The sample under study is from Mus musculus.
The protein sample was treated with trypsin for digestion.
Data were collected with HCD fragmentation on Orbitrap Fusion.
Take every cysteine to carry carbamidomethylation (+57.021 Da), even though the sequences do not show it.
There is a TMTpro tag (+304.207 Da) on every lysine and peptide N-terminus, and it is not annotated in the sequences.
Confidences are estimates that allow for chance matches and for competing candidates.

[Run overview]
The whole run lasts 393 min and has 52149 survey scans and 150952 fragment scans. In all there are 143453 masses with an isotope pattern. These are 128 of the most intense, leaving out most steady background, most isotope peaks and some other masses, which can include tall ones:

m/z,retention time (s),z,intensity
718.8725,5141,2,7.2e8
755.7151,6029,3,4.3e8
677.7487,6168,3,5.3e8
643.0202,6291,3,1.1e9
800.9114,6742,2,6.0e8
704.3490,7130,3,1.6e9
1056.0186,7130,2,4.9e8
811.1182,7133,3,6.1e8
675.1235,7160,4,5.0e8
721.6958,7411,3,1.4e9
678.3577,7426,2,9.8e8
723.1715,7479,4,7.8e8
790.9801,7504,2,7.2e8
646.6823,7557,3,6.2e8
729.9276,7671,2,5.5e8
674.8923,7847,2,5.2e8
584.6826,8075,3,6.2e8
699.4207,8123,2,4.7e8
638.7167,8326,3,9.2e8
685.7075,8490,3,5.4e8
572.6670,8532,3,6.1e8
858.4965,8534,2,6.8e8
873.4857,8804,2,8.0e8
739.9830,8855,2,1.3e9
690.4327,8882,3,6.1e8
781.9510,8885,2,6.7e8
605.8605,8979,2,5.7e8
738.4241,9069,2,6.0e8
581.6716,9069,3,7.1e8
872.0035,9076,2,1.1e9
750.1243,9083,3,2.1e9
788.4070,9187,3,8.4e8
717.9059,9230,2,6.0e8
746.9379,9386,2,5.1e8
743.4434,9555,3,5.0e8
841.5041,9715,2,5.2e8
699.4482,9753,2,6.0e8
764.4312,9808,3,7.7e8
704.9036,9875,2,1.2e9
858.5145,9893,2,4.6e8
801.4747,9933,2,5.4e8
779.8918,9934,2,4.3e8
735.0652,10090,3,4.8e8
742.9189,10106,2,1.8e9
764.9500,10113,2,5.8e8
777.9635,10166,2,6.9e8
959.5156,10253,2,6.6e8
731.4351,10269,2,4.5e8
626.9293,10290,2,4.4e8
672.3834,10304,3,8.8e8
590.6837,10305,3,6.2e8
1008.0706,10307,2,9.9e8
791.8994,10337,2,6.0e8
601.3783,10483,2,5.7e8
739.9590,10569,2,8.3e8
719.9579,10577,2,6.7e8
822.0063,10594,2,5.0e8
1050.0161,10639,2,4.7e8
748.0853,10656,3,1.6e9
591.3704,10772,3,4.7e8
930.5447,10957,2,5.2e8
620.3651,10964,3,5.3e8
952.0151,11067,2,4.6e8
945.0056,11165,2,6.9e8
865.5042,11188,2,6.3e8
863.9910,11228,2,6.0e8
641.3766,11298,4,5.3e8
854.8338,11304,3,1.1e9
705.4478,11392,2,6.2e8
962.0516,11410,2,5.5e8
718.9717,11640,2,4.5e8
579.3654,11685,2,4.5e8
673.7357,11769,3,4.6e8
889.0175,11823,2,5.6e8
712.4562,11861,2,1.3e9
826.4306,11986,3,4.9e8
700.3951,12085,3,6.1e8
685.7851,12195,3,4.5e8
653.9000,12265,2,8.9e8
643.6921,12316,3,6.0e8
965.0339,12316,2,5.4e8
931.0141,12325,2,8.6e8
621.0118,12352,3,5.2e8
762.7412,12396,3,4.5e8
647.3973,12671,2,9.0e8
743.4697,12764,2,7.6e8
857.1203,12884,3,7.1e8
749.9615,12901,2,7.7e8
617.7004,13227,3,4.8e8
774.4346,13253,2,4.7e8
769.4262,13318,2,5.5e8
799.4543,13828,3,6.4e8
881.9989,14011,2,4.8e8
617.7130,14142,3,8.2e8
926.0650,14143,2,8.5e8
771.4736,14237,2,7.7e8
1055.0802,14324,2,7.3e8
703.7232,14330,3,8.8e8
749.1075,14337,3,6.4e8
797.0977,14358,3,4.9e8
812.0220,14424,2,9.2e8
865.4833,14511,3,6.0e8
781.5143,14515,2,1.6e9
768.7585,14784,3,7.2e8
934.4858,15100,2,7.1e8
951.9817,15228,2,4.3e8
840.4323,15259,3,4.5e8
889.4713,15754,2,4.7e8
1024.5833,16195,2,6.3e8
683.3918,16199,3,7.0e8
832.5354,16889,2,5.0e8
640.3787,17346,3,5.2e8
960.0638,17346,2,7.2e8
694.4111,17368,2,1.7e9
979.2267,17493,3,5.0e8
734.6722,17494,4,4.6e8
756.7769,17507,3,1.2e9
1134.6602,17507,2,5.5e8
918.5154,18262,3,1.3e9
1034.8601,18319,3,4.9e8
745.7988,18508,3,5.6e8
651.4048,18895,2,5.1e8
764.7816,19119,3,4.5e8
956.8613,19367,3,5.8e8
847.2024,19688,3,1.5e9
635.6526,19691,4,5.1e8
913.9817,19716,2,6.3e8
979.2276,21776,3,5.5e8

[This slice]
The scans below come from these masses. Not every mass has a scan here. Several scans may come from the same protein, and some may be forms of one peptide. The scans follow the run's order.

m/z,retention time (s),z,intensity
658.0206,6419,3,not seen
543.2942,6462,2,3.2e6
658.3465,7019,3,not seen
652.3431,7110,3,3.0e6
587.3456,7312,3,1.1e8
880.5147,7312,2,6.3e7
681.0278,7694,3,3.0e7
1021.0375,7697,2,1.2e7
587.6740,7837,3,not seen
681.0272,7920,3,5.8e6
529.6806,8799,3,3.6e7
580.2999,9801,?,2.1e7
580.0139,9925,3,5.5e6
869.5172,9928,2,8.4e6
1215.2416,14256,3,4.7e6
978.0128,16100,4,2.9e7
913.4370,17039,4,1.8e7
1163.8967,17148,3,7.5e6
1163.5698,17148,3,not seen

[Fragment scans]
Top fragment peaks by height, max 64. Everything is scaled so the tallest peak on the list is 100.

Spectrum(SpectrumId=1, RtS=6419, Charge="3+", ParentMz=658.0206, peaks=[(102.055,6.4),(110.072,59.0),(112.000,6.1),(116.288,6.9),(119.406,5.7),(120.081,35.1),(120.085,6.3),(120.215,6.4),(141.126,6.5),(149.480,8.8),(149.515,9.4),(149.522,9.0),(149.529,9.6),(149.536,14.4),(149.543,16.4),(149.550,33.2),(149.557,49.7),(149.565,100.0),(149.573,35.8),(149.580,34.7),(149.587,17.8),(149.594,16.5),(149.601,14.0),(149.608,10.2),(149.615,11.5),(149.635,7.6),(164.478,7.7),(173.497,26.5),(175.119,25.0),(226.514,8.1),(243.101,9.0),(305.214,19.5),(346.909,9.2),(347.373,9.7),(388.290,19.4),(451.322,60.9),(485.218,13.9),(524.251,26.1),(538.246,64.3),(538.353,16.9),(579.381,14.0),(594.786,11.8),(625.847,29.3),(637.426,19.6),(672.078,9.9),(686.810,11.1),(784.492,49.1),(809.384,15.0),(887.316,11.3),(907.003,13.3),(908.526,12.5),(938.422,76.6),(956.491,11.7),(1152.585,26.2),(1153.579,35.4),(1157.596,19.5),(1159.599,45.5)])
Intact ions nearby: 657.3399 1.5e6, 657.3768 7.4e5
Interpretation: CNTEEHIFVSK, firm
Source protein: Lysosome-associated membrane glycoprotein 1 (Lamp1, P11438)
Annotation: 102.055: imm E, 110.072: imm H, 120.081: imm F, 305.214: cleaved tag, 451.322: y1, 538.246: b6^2, 538.353: y2, 594.786: b7^2, 637.426: y3, 784.492: y4, 809.384: b4, 938.422: b5

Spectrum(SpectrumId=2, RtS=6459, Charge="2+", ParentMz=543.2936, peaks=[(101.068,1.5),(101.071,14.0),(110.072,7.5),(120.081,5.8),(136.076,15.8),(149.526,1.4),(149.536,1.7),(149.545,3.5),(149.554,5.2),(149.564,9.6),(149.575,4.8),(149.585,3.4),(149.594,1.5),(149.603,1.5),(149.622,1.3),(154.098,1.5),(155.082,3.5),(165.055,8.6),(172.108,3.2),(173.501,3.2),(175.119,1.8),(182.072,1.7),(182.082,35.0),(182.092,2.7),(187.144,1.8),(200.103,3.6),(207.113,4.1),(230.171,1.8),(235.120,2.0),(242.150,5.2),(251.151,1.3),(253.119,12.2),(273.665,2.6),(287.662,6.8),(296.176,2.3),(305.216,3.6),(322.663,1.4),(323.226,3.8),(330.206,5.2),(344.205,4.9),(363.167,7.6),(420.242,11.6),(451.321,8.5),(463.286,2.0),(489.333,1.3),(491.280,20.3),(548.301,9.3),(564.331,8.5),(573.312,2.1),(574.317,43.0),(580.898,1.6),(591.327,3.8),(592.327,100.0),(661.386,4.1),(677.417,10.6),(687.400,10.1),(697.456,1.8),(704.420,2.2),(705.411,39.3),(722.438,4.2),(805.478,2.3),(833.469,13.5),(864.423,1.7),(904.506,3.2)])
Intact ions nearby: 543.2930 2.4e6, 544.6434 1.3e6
Interpretation: DATIQAY, firm
Source protein: Lysosome-associated membrane glycoprotein 1 (Lamp1, P11438)
Annotation: 101.071: imm Q, 136.076: imm Y, 172.108: int QA-CO, 182.082: y1, 200.103: int QA, 242.150: int IQ, 253.119: y2, 305.216: cleaved tag, 363.167: y3-H2O, 420.242: b1, 463.286: a2, 491.280: b2, 564.331: a3, 574.317: b3-H2O, 592.327: b3, 677.417: a4, 687.400: b4-H2O, 705.411: b4, 805.478: a5, 833.469: b5, 904.506: b6

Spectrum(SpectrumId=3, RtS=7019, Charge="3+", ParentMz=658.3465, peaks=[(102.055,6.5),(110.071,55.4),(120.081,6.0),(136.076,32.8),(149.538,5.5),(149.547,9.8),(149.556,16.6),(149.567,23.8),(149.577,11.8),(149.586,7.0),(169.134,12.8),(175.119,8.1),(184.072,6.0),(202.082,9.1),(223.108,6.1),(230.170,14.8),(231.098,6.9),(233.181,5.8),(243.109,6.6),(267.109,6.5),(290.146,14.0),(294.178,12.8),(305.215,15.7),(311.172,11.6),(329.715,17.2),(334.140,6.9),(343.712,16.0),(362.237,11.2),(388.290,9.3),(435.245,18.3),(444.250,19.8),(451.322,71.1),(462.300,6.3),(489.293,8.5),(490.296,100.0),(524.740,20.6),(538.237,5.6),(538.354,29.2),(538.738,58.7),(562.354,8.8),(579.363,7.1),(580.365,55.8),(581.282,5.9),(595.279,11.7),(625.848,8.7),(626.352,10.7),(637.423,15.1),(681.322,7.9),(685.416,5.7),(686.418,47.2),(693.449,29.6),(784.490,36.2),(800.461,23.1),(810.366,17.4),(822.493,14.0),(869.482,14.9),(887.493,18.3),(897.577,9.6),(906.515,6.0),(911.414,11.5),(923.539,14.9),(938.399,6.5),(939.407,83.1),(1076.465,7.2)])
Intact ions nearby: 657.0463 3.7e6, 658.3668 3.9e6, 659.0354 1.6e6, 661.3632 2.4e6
Compared with scan 1, this peptide measures about 0.98 Da heavier. Shared peaks include scan 1's y1, y2, y3 and y4. Shifted by that mass, divided by the ion's charge: scan 1's b4 to 810.366, b5 to 939.407, b6^2 to 538.738, b7^2 to 595.279.
Interpretation: CN[Deamidated]TEEHIFVSK, good
Source protein: Lysosome-associated membrane glycoprotein 1 (Lamp1, P11438)
Annotation: 102.055: imm E, 110.071: imm H, 120.081: imm F, 305.215: cleaved tag, 451.322: y1, 538.354: y2, 538.738: b6^2, 595.279: b7^2, 637.423: y3, 681.322: b3, 784.490: y4, 810.366: b4, 897.577: y5, 911.414: a5, 939.407: b5, 1076.465: b6

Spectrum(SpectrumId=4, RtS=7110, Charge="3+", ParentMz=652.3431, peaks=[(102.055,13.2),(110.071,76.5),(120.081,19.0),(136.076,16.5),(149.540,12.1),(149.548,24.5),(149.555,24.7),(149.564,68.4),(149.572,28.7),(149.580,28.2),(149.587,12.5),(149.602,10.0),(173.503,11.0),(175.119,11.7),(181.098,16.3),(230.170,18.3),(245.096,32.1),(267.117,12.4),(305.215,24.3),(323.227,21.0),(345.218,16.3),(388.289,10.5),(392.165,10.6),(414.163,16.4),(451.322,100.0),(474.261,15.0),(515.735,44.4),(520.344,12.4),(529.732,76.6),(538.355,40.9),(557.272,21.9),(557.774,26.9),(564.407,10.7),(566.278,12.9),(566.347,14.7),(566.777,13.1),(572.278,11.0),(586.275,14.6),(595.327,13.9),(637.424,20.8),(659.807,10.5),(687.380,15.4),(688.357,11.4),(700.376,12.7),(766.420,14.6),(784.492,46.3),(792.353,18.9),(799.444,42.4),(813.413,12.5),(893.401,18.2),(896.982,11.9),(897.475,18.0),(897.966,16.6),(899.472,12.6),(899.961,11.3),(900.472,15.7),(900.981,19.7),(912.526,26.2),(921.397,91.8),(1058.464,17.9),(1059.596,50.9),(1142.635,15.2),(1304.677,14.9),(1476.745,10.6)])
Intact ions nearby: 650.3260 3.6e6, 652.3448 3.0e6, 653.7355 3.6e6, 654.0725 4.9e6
Against scan 1, this peptide measures about 17.03 Da lighter. Recurring here: scan 1's y1, y2, y3 and y4. Moved by the same mass, divided by the ion's charge: that scan's b4 to 792.353, b5 to 921.397, b6^2 to 529.732, b7^2 to 586.275.
Interpretation: CN[Ammonia-loss]TEEHIFVSK, fair
Source protein: Lysosome-associated membrane glycoprotein 1 (Lamp1, P11438), if the peptide is right
Annotation: 102.055: imm E, 110.071: imm H, 120.081: imm F, 305.215: cleaved tag, 451.322: y1, 520.344: y2-H2O, 529.732: b6^2, 538.355: y2, 586.275: b7^2, 637.424: y3, 659.807: b8^2, 784.492: y4, 792.353: b4, 893.401: a5, 921.397: b5, 1058.464: b6

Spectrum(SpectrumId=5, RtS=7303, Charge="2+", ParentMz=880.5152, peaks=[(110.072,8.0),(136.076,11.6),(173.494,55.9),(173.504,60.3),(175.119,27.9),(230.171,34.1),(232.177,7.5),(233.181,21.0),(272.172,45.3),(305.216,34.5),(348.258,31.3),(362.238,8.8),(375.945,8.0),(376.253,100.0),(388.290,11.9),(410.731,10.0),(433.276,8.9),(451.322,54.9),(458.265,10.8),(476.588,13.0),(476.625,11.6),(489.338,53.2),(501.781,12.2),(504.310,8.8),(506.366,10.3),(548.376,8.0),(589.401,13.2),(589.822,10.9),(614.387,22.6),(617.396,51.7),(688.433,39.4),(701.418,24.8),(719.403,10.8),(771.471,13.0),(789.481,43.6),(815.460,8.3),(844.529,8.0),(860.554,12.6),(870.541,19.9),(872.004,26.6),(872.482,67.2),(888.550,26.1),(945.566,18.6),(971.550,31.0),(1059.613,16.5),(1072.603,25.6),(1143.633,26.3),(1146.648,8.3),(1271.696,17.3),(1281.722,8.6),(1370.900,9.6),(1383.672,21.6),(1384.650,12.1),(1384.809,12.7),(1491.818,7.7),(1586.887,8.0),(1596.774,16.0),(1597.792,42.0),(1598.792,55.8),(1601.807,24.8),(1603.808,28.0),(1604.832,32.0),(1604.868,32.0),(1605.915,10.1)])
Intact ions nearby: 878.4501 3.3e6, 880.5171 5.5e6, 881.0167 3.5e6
Interpretation: ALQATVGNSYK, firm
Source protein: Lysosome-associated membrane glycoprotein 1 (Lamp1, P11438)
Annotation: 136.076: imm Y, 305.216: cleaved tag, 348.258: a1, 376.253: b1, 451.322: y1, 489.338: b2, 589.401: a3, 614.387: y2, 617.396: b3, 688.433: b4, 701.418: y3, 771.471: b5-H2O, 789.481: b5, 815.460: y4, 860.554: a6, 870.541: b6-H2O, 872.004: precursor-NH3^2, 872.482: y5, 888.550: b6, 945.566: b7, 971.550: y6, 1059.613: b8, 1072.603: y7, 1143.633: y8, 1146.648: b9, 1271.696: y9

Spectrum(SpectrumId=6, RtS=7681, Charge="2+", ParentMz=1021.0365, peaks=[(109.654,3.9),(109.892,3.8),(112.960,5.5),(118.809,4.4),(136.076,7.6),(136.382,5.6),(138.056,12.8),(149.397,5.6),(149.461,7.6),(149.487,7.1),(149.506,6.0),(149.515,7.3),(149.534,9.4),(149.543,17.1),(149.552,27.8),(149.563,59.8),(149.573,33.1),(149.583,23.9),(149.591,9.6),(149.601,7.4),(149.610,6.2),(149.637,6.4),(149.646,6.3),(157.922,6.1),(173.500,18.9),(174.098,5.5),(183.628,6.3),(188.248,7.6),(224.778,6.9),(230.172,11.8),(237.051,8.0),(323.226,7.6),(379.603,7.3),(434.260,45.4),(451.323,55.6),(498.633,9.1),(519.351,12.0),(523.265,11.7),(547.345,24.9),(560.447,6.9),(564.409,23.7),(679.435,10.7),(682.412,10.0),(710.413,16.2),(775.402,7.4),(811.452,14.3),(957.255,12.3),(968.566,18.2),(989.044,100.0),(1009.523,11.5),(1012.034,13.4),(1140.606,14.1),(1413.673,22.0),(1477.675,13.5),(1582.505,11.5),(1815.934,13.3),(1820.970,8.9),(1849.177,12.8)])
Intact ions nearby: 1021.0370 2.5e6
Interpretation: EIYTM[Oxidation]DSTTDIK, firm
Source protein: Lysosome-associated membrane glycoprotein 1 (Lamp1, P11438)
Annotation: 136.076: imm Y, 434.260: b1, 451.323: y1, 519.351: a2, 547.345: b2, 564.409: y2, 679.435: y3, 682.412: a3, 710.413: b3, 811.452: b4, 968.566: y6, 989.044: precursor-CH4SO^2, 1009.523: b6-CH4SO, 1012.034: precursor-H2O^2, 1413.673: b10-CH4SO, 1477.675: b10

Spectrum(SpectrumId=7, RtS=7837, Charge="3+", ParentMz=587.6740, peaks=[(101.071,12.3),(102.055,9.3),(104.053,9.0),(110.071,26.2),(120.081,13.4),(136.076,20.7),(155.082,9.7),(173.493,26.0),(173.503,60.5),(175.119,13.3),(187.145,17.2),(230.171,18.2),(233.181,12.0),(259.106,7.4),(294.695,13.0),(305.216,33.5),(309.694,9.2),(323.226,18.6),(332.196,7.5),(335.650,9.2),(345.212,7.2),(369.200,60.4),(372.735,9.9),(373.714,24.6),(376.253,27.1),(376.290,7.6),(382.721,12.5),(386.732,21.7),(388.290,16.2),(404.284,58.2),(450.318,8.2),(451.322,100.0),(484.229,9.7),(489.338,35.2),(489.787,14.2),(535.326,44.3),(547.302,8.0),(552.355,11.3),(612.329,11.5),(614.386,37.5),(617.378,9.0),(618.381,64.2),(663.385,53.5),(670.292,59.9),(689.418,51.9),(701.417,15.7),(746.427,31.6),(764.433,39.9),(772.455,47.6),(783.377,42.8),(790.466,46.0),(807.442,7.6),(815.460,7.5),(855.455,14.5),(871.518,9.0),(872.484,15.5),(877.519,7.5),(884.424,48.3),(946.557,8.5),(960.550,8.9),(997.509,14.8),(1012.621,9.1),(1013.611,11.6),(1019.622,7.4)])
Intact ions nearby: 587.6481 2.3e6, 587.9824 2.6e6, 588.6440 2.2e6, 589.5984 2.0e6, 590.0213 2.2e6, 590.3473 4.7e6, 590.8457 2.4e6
Against scan 5, this peptide measures about 0.98 Da heavier. Recurring here: that scan's b1, b2, y1, y2, y3, y4 and y5. Shifted by that mass: scan 5's b3 to 618.381, b4 to 689.418, b5 to 790.466, b7 to 946.557.
Interpretation: ALQ[Deamidated]ATVGNSYK, firm
Source protein: Lysosome-associated membrane glycoprotein 1 (Lamp1, P11438)
Annotation: 136.076: imm Y, 259.106: int GNS, 305.216: cleaved tag, 376.253: b1, 451.322: y1, 489.338: b2, 614.386: y2, 618.381: b3, 689.418: b4, 701.417: y3, 772.455: b5-H2O, 790.466: b5, 815.460: y4, 855.455: y5-NH3, 871.518: b6-H2O, 872.484: y5, 946.557: b7

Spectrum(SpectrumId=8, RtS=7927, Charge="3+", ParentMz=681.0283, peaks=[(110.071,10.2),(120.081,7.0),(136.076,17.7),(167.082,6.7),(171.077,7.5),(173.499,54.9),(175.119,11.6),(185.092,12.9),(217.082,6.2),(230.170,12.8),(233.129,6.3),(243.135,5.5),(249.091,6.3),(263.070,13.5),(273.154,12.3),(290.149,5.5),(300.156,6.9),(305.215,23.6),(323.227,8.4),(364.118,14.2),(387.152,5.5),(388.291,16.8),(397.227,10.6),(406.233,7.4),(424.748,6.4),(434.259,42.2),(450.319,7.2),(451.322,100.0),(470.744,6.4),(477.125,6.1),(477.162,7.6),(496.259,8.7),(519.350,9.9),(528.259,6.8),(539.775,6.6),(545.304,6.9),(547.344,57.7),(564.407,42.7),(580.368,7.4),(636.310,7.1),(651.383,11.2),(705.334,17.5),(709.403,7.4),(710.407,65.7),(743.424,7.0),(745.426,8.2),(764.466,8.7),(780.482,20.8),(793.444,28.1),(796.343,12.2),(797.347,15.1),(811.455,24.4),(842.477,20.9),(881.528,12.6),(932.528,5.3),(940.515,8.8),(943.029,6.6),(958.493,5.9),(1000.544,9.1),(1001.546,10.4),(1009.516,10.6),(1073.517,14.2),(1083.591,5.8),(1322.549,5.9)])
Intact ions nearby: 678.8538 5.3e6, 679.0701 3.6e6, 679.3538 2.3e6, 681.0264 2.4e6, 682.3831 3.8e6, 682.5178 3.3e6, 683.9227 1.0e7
The same neutral mass as scan 6, in a different charge state, but 4 min later. Shared peaks include that scan's b1, b2, b3, b4, y1 and y2.
Interpretation: EIYTM[Oxidation]DSTTDIK, firm
Source protein: Lysosome-associated membrane glycoprotein 1 (Lamp1, P11438)
Annotation: 136.076: imm Y, 217.082: int TD, 249.091: int TM[Oxidation], 263.070: int M[Oxidation]D, 305.215: cleaved tag, 364.118: int TM[Oxidation]D, 434.259: b1, 451.322: y1, 519.350: a2, 547.344: b2, 564.407: y2, 710.407: b3, 780.482: y4, 793.444: b4-H2O, 811.455: b4, 881.528: y5, 958.493: b5, 1009.516: b6-CH4SO, 1073.517: b6, 1083.591: y7

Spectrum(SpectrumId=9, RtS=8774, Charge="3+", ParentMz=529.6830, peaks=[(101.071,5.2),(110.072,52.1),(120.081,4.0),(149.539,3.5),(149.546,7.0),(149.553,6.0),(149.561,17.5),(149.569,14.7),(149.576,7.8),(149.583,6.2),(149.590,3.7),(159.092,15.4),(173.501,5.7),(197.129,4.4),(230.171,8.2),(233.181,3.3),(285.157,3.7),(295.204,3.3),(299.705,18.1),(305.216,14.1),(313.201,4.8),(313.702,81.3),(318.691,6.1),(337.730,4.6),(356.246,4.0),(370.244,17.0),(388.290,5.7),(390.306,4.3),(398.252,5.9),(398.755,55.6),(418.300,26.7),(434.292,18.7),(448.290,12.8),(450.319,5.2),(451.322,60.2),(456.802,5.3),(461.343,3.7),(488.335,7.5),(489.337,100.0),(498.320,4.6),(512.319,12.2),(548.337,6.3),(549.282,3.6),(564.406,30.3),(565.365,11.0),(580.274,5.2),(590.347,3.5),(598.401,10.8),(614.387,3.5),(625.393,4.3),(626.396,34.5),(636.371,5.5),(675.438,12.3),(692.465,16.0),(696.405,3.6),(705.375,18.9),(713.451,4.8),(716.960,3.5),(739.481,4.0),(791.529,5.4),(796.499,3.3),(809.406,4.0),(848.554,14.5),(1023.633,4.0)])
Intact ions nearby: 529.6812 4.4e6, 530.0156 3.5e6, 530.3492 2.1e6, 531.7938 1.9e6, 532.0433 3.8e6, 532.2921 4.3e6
Interpretation: LAHLGVQIK, good
Source protein: Dolichyl-diphosphooligosaccharide--protein glycosyltransferase subunit 1 (Rpn1, Q91YQ5)
Annotation: 101.071: imm Q, 110.072: imm H, 285.157: int GVQ, 305.216: cleaved tag, 313.702: b3^2, 370.244: b4^2, 390.306: a1, 398.755: b5^2, 418.300: b1, 434.292: y1-NH3, 448.290: b6^2, 451.322: y1, 461.343: a2, 489.337: b2, 512.319: b7^2, 564.406: y2, 598.401: a3, 626.396: b3, 675.438: y3-NH3, 692.465: y3, 739.481: b4, 791.529: y4, 796.499: b5, 848.554: y5, 1023.633: b7

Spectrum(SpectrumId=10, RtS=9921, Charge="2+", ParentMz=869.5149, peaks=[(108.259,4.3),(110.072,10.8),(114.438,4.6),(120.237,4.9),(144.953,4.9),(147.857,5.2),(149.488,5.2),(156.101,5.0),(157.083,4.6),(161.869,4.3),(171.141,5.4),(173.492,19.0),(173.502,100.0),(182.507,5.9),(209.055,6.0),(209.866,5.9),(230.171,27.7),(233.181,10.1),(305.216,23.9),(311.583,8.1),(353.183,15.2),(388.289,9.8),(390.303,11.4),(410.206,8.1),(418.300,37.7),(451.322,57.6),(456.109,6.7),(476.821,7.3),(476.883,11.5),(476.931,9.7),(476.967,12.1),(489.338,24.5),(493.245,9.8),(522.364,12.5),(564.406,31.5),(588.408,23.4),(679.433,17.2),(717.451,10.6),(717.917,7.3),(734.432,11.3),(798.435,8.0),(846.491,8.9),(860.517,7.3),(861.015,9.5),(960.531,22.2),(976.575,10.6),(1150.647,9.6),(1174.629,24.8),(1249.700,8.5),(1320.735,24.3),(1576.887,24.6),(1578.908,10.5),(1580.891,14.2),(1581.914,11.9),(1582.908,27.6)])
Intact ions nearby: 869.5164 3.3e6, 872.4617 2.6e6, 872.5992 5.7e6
Interpretation: IAVEENVDLK, firm
Source protein: Dolichyl-diphosphooligosaccharide--protein glycosyltransferase subunit 1 (Rpn1, Q91YQ5)
Annotation: 305.216: cleaved tag, 390.303: a1, 418.300: b1, 451.322: y1, 489.338: b2, 564.406: y2, 588.408: b3, 679.433: y3, 717.451: b4, 846.491: b5, 860.517: precursor-H2O^2, 861.015: precursor-NH3^2, 960.531: b6, 1150.647: y7, 1174.629: b8, 1249.700: y8, 1320.735: y9

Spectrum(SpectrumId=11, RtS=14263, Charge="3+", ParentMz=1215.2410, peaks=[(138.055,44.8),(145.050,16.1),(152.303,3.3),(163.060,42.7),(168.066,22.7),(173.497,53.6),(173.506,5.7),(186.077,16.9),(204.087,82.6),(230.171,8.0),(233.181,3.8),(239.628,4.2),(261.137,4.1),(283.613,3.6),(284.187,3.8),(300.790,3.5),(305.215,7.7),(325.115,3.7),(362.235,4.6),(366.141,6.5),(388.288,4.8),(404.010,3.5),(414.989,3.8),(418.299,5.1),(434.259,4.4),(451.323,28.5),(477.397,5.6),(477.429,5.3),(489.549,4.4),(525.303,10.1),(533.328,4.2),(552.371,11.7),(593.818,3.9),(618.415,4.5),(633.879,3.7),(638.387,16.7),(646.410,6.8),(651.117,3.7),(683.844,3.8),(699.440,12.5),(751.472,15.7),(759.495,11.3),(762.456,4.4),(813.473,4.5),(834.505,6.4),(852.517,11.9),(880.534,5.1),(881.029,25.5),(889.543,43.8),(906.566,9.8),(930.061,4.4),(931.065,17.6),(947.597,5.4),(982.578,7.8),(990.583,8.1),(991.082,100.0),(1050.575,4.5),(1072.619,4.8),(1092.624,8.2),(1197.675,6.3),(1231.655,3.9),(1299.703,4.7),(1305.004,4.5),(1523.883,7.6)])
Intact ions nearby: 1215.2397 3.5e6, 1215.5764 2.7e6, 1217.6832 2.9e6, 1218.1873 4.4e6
Interpretation: GYLLTLN[Glycan:HexNAc2Hex9]FTK as its M+1 isotope, good
Source protein: Lysosome-associated membrane glycoprotein 1 (Lamp1, P11438)
Annotation: 138.055: oxonium HexNAc fragment, 168.066: oxonium HexNAc-2H2O, 186.077: oxonium HexNAc-H2O, 204.087: oxonium HexNAc, 305.215: cleaved tag, 362.235: b1, 366.141: oxonium HexHexNAc, 451.323: y1, 525.303: b2, 552.371: y2, 638.387: b3, 699.440: y3, 751.472: b4, 834.505: b5-H2O, 852.517: b5, 889.543: Y0^2, 947.597: b6-H2O, 991.082: Y1^2, 1092.624: Y2^2

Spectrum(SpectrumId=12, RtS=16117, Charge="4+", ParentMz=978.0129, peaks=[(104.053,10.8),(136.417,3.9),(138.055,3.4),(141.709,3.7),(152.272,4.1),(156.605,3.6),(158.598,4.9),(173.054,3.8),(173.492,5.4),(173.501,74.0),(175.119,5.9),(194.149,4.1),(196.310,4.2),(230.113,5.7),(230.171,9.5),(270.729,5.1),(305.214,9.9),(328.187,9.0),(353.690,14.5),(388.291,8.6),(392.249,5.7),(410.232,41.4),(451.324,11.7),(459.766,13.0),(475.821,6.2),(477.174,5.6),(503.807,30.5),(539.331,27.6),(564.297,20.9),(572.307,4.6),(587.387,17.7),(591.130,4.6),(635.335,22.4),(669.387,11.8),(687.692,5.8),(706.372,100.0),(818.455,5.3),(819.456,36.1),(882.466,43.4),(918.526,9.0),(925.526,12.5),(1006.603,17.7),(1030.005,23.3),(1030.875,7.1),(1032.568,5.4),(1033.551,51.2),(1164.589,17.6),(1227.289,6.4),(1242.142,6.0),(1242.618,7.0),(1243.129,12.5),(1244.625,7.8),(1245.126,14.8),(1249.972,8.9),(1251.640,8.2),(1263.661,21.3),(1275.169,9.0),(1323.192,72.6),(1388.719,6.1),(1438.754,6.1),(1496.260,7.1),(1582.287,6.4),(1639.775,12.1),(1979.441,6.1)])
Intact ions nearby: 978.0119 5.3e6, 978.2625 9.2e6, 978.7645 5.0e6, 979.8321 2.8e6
Interpretation: THYIVGYNLPSYEYLYNLGDQYALKM[Oxidation]R, tentative
Source protein: Dolichyl-diphosphooligosaccharide--protein glycosyltransferase subunit 1 (Rpn1, Q91YQ5), if the peptide is right
Annotation: 104.053: imm M, 175.119: y1, 353.690: b3^2, 410.232: b4^2, 459.766: b5^2, 706.372: b3, 819.456: b4, 918.526: b5

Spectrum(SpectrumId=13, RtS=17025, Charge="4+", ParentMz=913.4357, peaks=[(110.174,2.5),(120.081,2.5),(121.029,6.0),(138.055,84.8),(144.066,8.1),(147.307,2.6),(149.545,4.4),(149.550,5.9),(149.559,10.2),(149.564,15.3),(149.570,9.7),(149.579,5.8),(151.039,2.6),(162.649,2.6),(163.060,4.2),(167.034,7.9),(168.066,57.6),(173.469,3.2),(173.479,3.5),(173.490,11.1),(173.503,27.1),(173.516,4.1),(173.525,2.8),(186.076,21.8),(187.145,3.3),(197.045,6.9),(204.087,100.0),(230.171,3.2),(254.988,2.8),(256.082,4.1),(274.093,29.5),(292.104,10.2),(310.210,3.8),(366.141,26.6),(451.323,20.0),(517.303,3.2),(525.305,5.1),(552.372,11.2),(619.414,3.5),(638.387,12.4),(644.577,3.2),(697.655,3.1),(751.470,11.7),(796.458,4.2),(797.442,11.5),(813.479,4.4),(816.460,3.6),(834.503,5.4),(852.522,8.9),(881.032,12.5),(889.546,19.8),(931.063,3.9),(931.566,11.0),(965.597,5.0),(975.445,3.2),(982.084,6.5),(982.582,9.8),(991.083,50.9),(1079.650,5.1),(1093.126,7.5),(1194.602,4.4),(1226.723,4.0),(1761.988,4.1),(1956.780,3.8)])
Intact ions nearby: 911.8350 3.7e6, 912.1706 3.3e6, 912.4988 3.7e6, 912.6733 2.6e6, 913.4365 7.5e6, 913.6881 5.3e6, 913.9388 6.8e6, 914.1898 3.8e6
Interpretation: GYLLTLN[Glycan:HexNAc3Hex6NeuAc1]FTK, good
Source protein: Lysosome-associated membrane glycoprotein 1 (Lamp1, P11438)
Annotation: 120.081: imm F, 138.055: oxonium HexNAc fragment, 144.066: oxonium HexNAc fragment, 168.066: oxonium HexNAc-2H2O, 186.076: oxonium HexNAc-H2O, 204.087: oxonium HexNAc, 274.093: oxonium NeuAc-H2O, 292.104: oxonium NeuAc, 366.141: oxonium HexHexNAc, 451.323: y1, 525.305: b2, 552.372: y2, 638.387: b3, 751.470: b4, 796.458: y4-NH3, 813.479: y4, 834.503: b5-H2O, 852.522: b5, 889.546: Y0^2, 965.597: b6, 991.083: Y1^2, 1079.650: b7, 1226.723: b8

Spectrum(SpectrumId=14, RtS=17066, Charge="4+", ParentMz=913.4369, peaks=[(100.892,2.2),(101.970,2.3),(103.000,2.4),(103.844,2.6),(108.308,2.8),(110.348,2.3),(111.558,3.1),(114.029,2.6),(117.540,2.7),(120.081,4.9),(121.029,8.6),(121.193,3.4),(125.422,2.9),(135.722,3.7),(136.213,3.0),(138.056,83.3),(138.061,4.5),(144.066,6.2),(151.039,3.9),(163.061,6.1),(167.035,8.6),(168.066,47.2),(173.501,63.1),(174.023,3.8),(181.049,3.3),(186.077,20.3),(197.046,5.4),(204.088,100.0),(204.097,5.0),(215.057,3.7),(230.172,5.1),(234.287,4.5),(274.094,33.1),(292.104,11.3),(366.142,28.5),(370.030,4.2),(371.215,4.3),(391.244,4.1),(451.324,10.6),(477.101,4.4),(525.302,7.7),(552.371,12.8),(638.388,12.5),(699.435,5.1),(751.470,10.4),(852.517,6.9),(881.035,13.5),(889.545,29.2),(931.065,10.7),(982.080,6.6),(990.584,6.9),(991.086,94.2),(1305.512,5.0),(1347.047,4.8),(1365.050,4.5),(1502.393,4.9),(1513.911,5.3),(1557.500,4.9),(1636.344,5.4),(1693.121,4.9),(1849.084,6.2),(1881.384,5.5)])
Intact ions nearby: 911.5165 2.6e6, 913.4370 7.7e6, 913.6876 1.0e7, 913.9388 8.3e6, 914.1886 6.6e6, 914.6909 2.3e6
Interpretation: GYLLTLN[Glycan:HexNAc3Hex6NeuAc1]FTK, good
Source protein: Lysosome-associated membrane glycoprotein 1 (Lamp1, P11438)
Annotation: 120.081: imm F, 138.056: oxonium HexNAc fragment, 144.066: oxonium HexNAc fragment, 168.066: oxonium HexNAc-2H2O, 186.077: oxonium HexNAc-H2O, 204.088: oxonium HexNAc, 274.094: oxonium NeuAc-H2O, 292.104: oxonium NeuAc, 366.142: oxonium HexHexNAc, 451.324: y1, 525.302: b2, 552.371: y2, 638.388: b3, 699.435: y3, 751.470: b4, 852.517: b5, 889.545: Y0^2, 991.086: Y1^2

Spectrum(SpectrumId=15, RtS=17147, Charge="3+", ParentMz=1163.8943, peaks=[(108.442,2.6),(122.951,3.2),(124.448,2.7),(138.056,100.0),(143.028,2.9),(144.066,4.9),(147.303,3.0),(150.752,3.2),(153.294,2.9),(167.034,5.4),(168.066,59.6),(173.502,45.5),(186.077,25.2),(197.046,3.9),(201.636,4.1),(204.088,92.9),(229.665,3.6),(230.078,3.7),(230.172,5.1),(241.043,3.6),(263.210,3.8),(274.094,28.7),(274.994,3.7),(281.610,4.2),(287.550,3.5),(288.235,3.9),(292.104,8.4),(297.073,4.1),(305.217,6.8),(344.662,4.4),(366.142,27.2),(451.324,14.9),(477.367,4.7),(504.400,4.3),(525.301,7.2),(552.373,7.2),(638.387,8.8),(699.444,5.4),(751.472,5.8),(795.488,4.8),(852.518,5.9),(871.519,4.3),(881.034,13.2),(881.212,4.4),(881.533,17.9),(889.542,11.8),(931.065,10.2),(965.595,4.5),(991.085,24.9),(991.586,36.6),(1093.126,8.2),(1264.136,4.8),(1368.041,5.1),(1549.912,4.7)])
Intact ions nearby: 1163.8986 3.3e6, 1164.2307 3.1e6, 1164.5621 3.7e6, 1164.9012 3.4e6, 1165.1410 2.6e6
Interpretation: GYLLTLN[Glycan:HexNAc3Hex5NeuAc1]FTK as its M+1 isotope, good
Source protein: Lysosome-associated membrane glycoprotein 1 (Lamp1, P11438)
Annotation: 138.056: oxonium HexNAc fragment, 144.066: oxonium HexNAc fragment, 168.066: oxonium HexNAc-2H2O, 186.077: oxonium HexNAc-H2O, 204.088: oxonium HexNAc, 274.094: oxonium NeuAc-H2O, 292.104: oxonium NeuAc, 305.217: cleaved tag, 366.142: oxonium HexHexNAc, 451.324: y1, 525.301: b2, 552.373: y2, 638.387: b3, 699.444: y3, 751.472: b4, 852.518: b5, 889.542: Y0^2, 965.595: b6, 991.085: Y1^2, 991.586: Y1^2 isotope

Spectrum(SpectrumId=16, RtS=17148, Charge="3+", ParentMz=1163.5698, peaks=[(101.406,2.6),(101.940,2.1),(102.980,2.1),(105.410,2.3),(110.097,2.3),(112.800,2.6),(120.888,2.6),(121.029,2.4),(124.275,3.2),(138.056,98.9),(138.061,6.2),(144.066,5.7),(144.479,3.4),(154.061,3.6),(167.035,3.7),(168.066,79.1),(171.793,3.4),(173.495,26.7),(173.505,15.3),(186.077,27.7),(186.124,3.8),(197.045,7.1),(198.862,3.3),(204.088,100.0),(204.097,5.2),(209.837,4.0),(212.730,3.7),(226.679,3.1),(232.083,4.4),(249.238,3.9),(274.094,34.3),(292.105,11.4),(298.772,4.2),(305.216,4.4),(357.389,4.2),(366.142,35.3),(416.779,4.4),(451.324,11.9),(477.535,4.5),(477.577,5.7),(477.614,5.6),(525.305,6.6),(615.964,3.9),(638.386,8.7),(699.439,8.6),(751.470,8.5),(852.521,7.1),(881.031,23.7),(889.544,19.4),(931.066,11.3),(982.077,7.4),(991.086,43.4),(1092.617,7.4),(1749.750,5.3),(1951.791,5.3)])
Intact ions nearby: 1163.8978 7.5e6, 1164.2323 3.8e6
Interpretation: GYLLTLNFTK, glycosylated (about 1711 Da of glycan, composition uncertain), good
Source protein: Lysosome-associated membrane glycoprotein 1 (Lamp1, P11438)
Annotation: 138.056: oxonium HexNAc fragment, 144.066: oxonium HexNAc fragment, 168.066: oxonium HexNAc-2H2O, 186.077: oxonium HexNAc-H2O, 204.088: oxonium HexNAc, 274.094: oxonium NeuAc-H2O, 292.105: oxonium NeuAc, 305.216: cleaved tag, 366.142: oxonium HexHexNAc, 451.324: y1, 525.305: b2, 638.386: b3, 699.439: y3, 751.470: b4, 852.521: b5, 889.544: Y0^2, 991.086: Y1^2, 1092.617: Y2^2

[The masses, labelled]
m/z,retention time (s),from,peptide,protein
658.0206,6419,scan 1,CNTEEHIFVSK,Lamp1
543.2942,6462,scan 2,DATIQAY,Lamp1
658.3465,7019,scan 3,CN[Deamidated]TEEHIFVSK,Lamp1
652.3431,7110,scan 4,CN[Ammonia-loss]TEEHIFVSK (uncertain),"Lamp1, if the peptide is right"
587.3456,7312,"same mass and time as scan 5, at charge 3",ALQATVGNSYK,Lamp1
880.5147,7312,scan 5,ALQATVGNSYK,Lamp1
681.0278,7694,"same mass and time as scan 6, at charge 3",EIYTM[Oxidation]DSTTDIK,Lamp1
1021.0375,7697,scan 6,EIYTM[Oxidation]DSTTDIK,Lamp1
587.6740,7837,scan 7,ALQ[Deamidated]ATVGNSYK,Lamp1
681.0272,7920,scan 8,EIYTM[Oxidation]DSTTDIK,Lamp1
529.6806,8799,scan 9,LAHLGVQIK,Rpn1
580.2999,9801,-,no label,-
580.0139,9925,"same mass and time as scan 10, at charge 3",IAVEENVDLK,Rpn1
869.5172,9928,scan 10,IAVEENVDLK,Rpn1
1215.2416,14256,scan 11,GYLLTLN[Glycan:HexNAc2Hex9]FTK as its M+1 isotope,Lamp1
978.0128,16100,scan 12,THYIVGYNLPSYEYLYNLGDQYALKM[Oxidation]R (only a guess),"Rpn1, if the peptide is right"
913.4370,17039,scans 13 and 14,GYLLTLN[Glycan:HexNAc3Hex6NeuAc1]FTK,Lamp1
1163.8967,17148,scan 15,GYLLTLN[Glycan:HexNAc3Hex5NeuAc1]FTK as its M+1 isotope,Lamp1
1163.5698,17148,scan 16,"GYLLTLNFTK with an N-glycan of about 1711 Da, composition not settled",Lamp1

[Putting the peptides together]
- Scans 1, 2, 3, 5, 6, 7, 8, 11, 13, 14, 15 and 16: 5 peptides of Lysosome-associated membrane glycoprotein 1 (Lamp1, P11438). These scans cover residues 91-100, 129-140, 166-172 and 316-337 of its 406 residues. Scan 4 may belong here too.
- Scans 9 and 10: 2 peptides of Dolichyl-diphosphooligosaccharide--protein glycosyltransferase subunit 1 (Rpn1, Q91YQ5). These scans cover residues 82-90 and 243-252 of its 608 residues. Scan 12 may belong here too.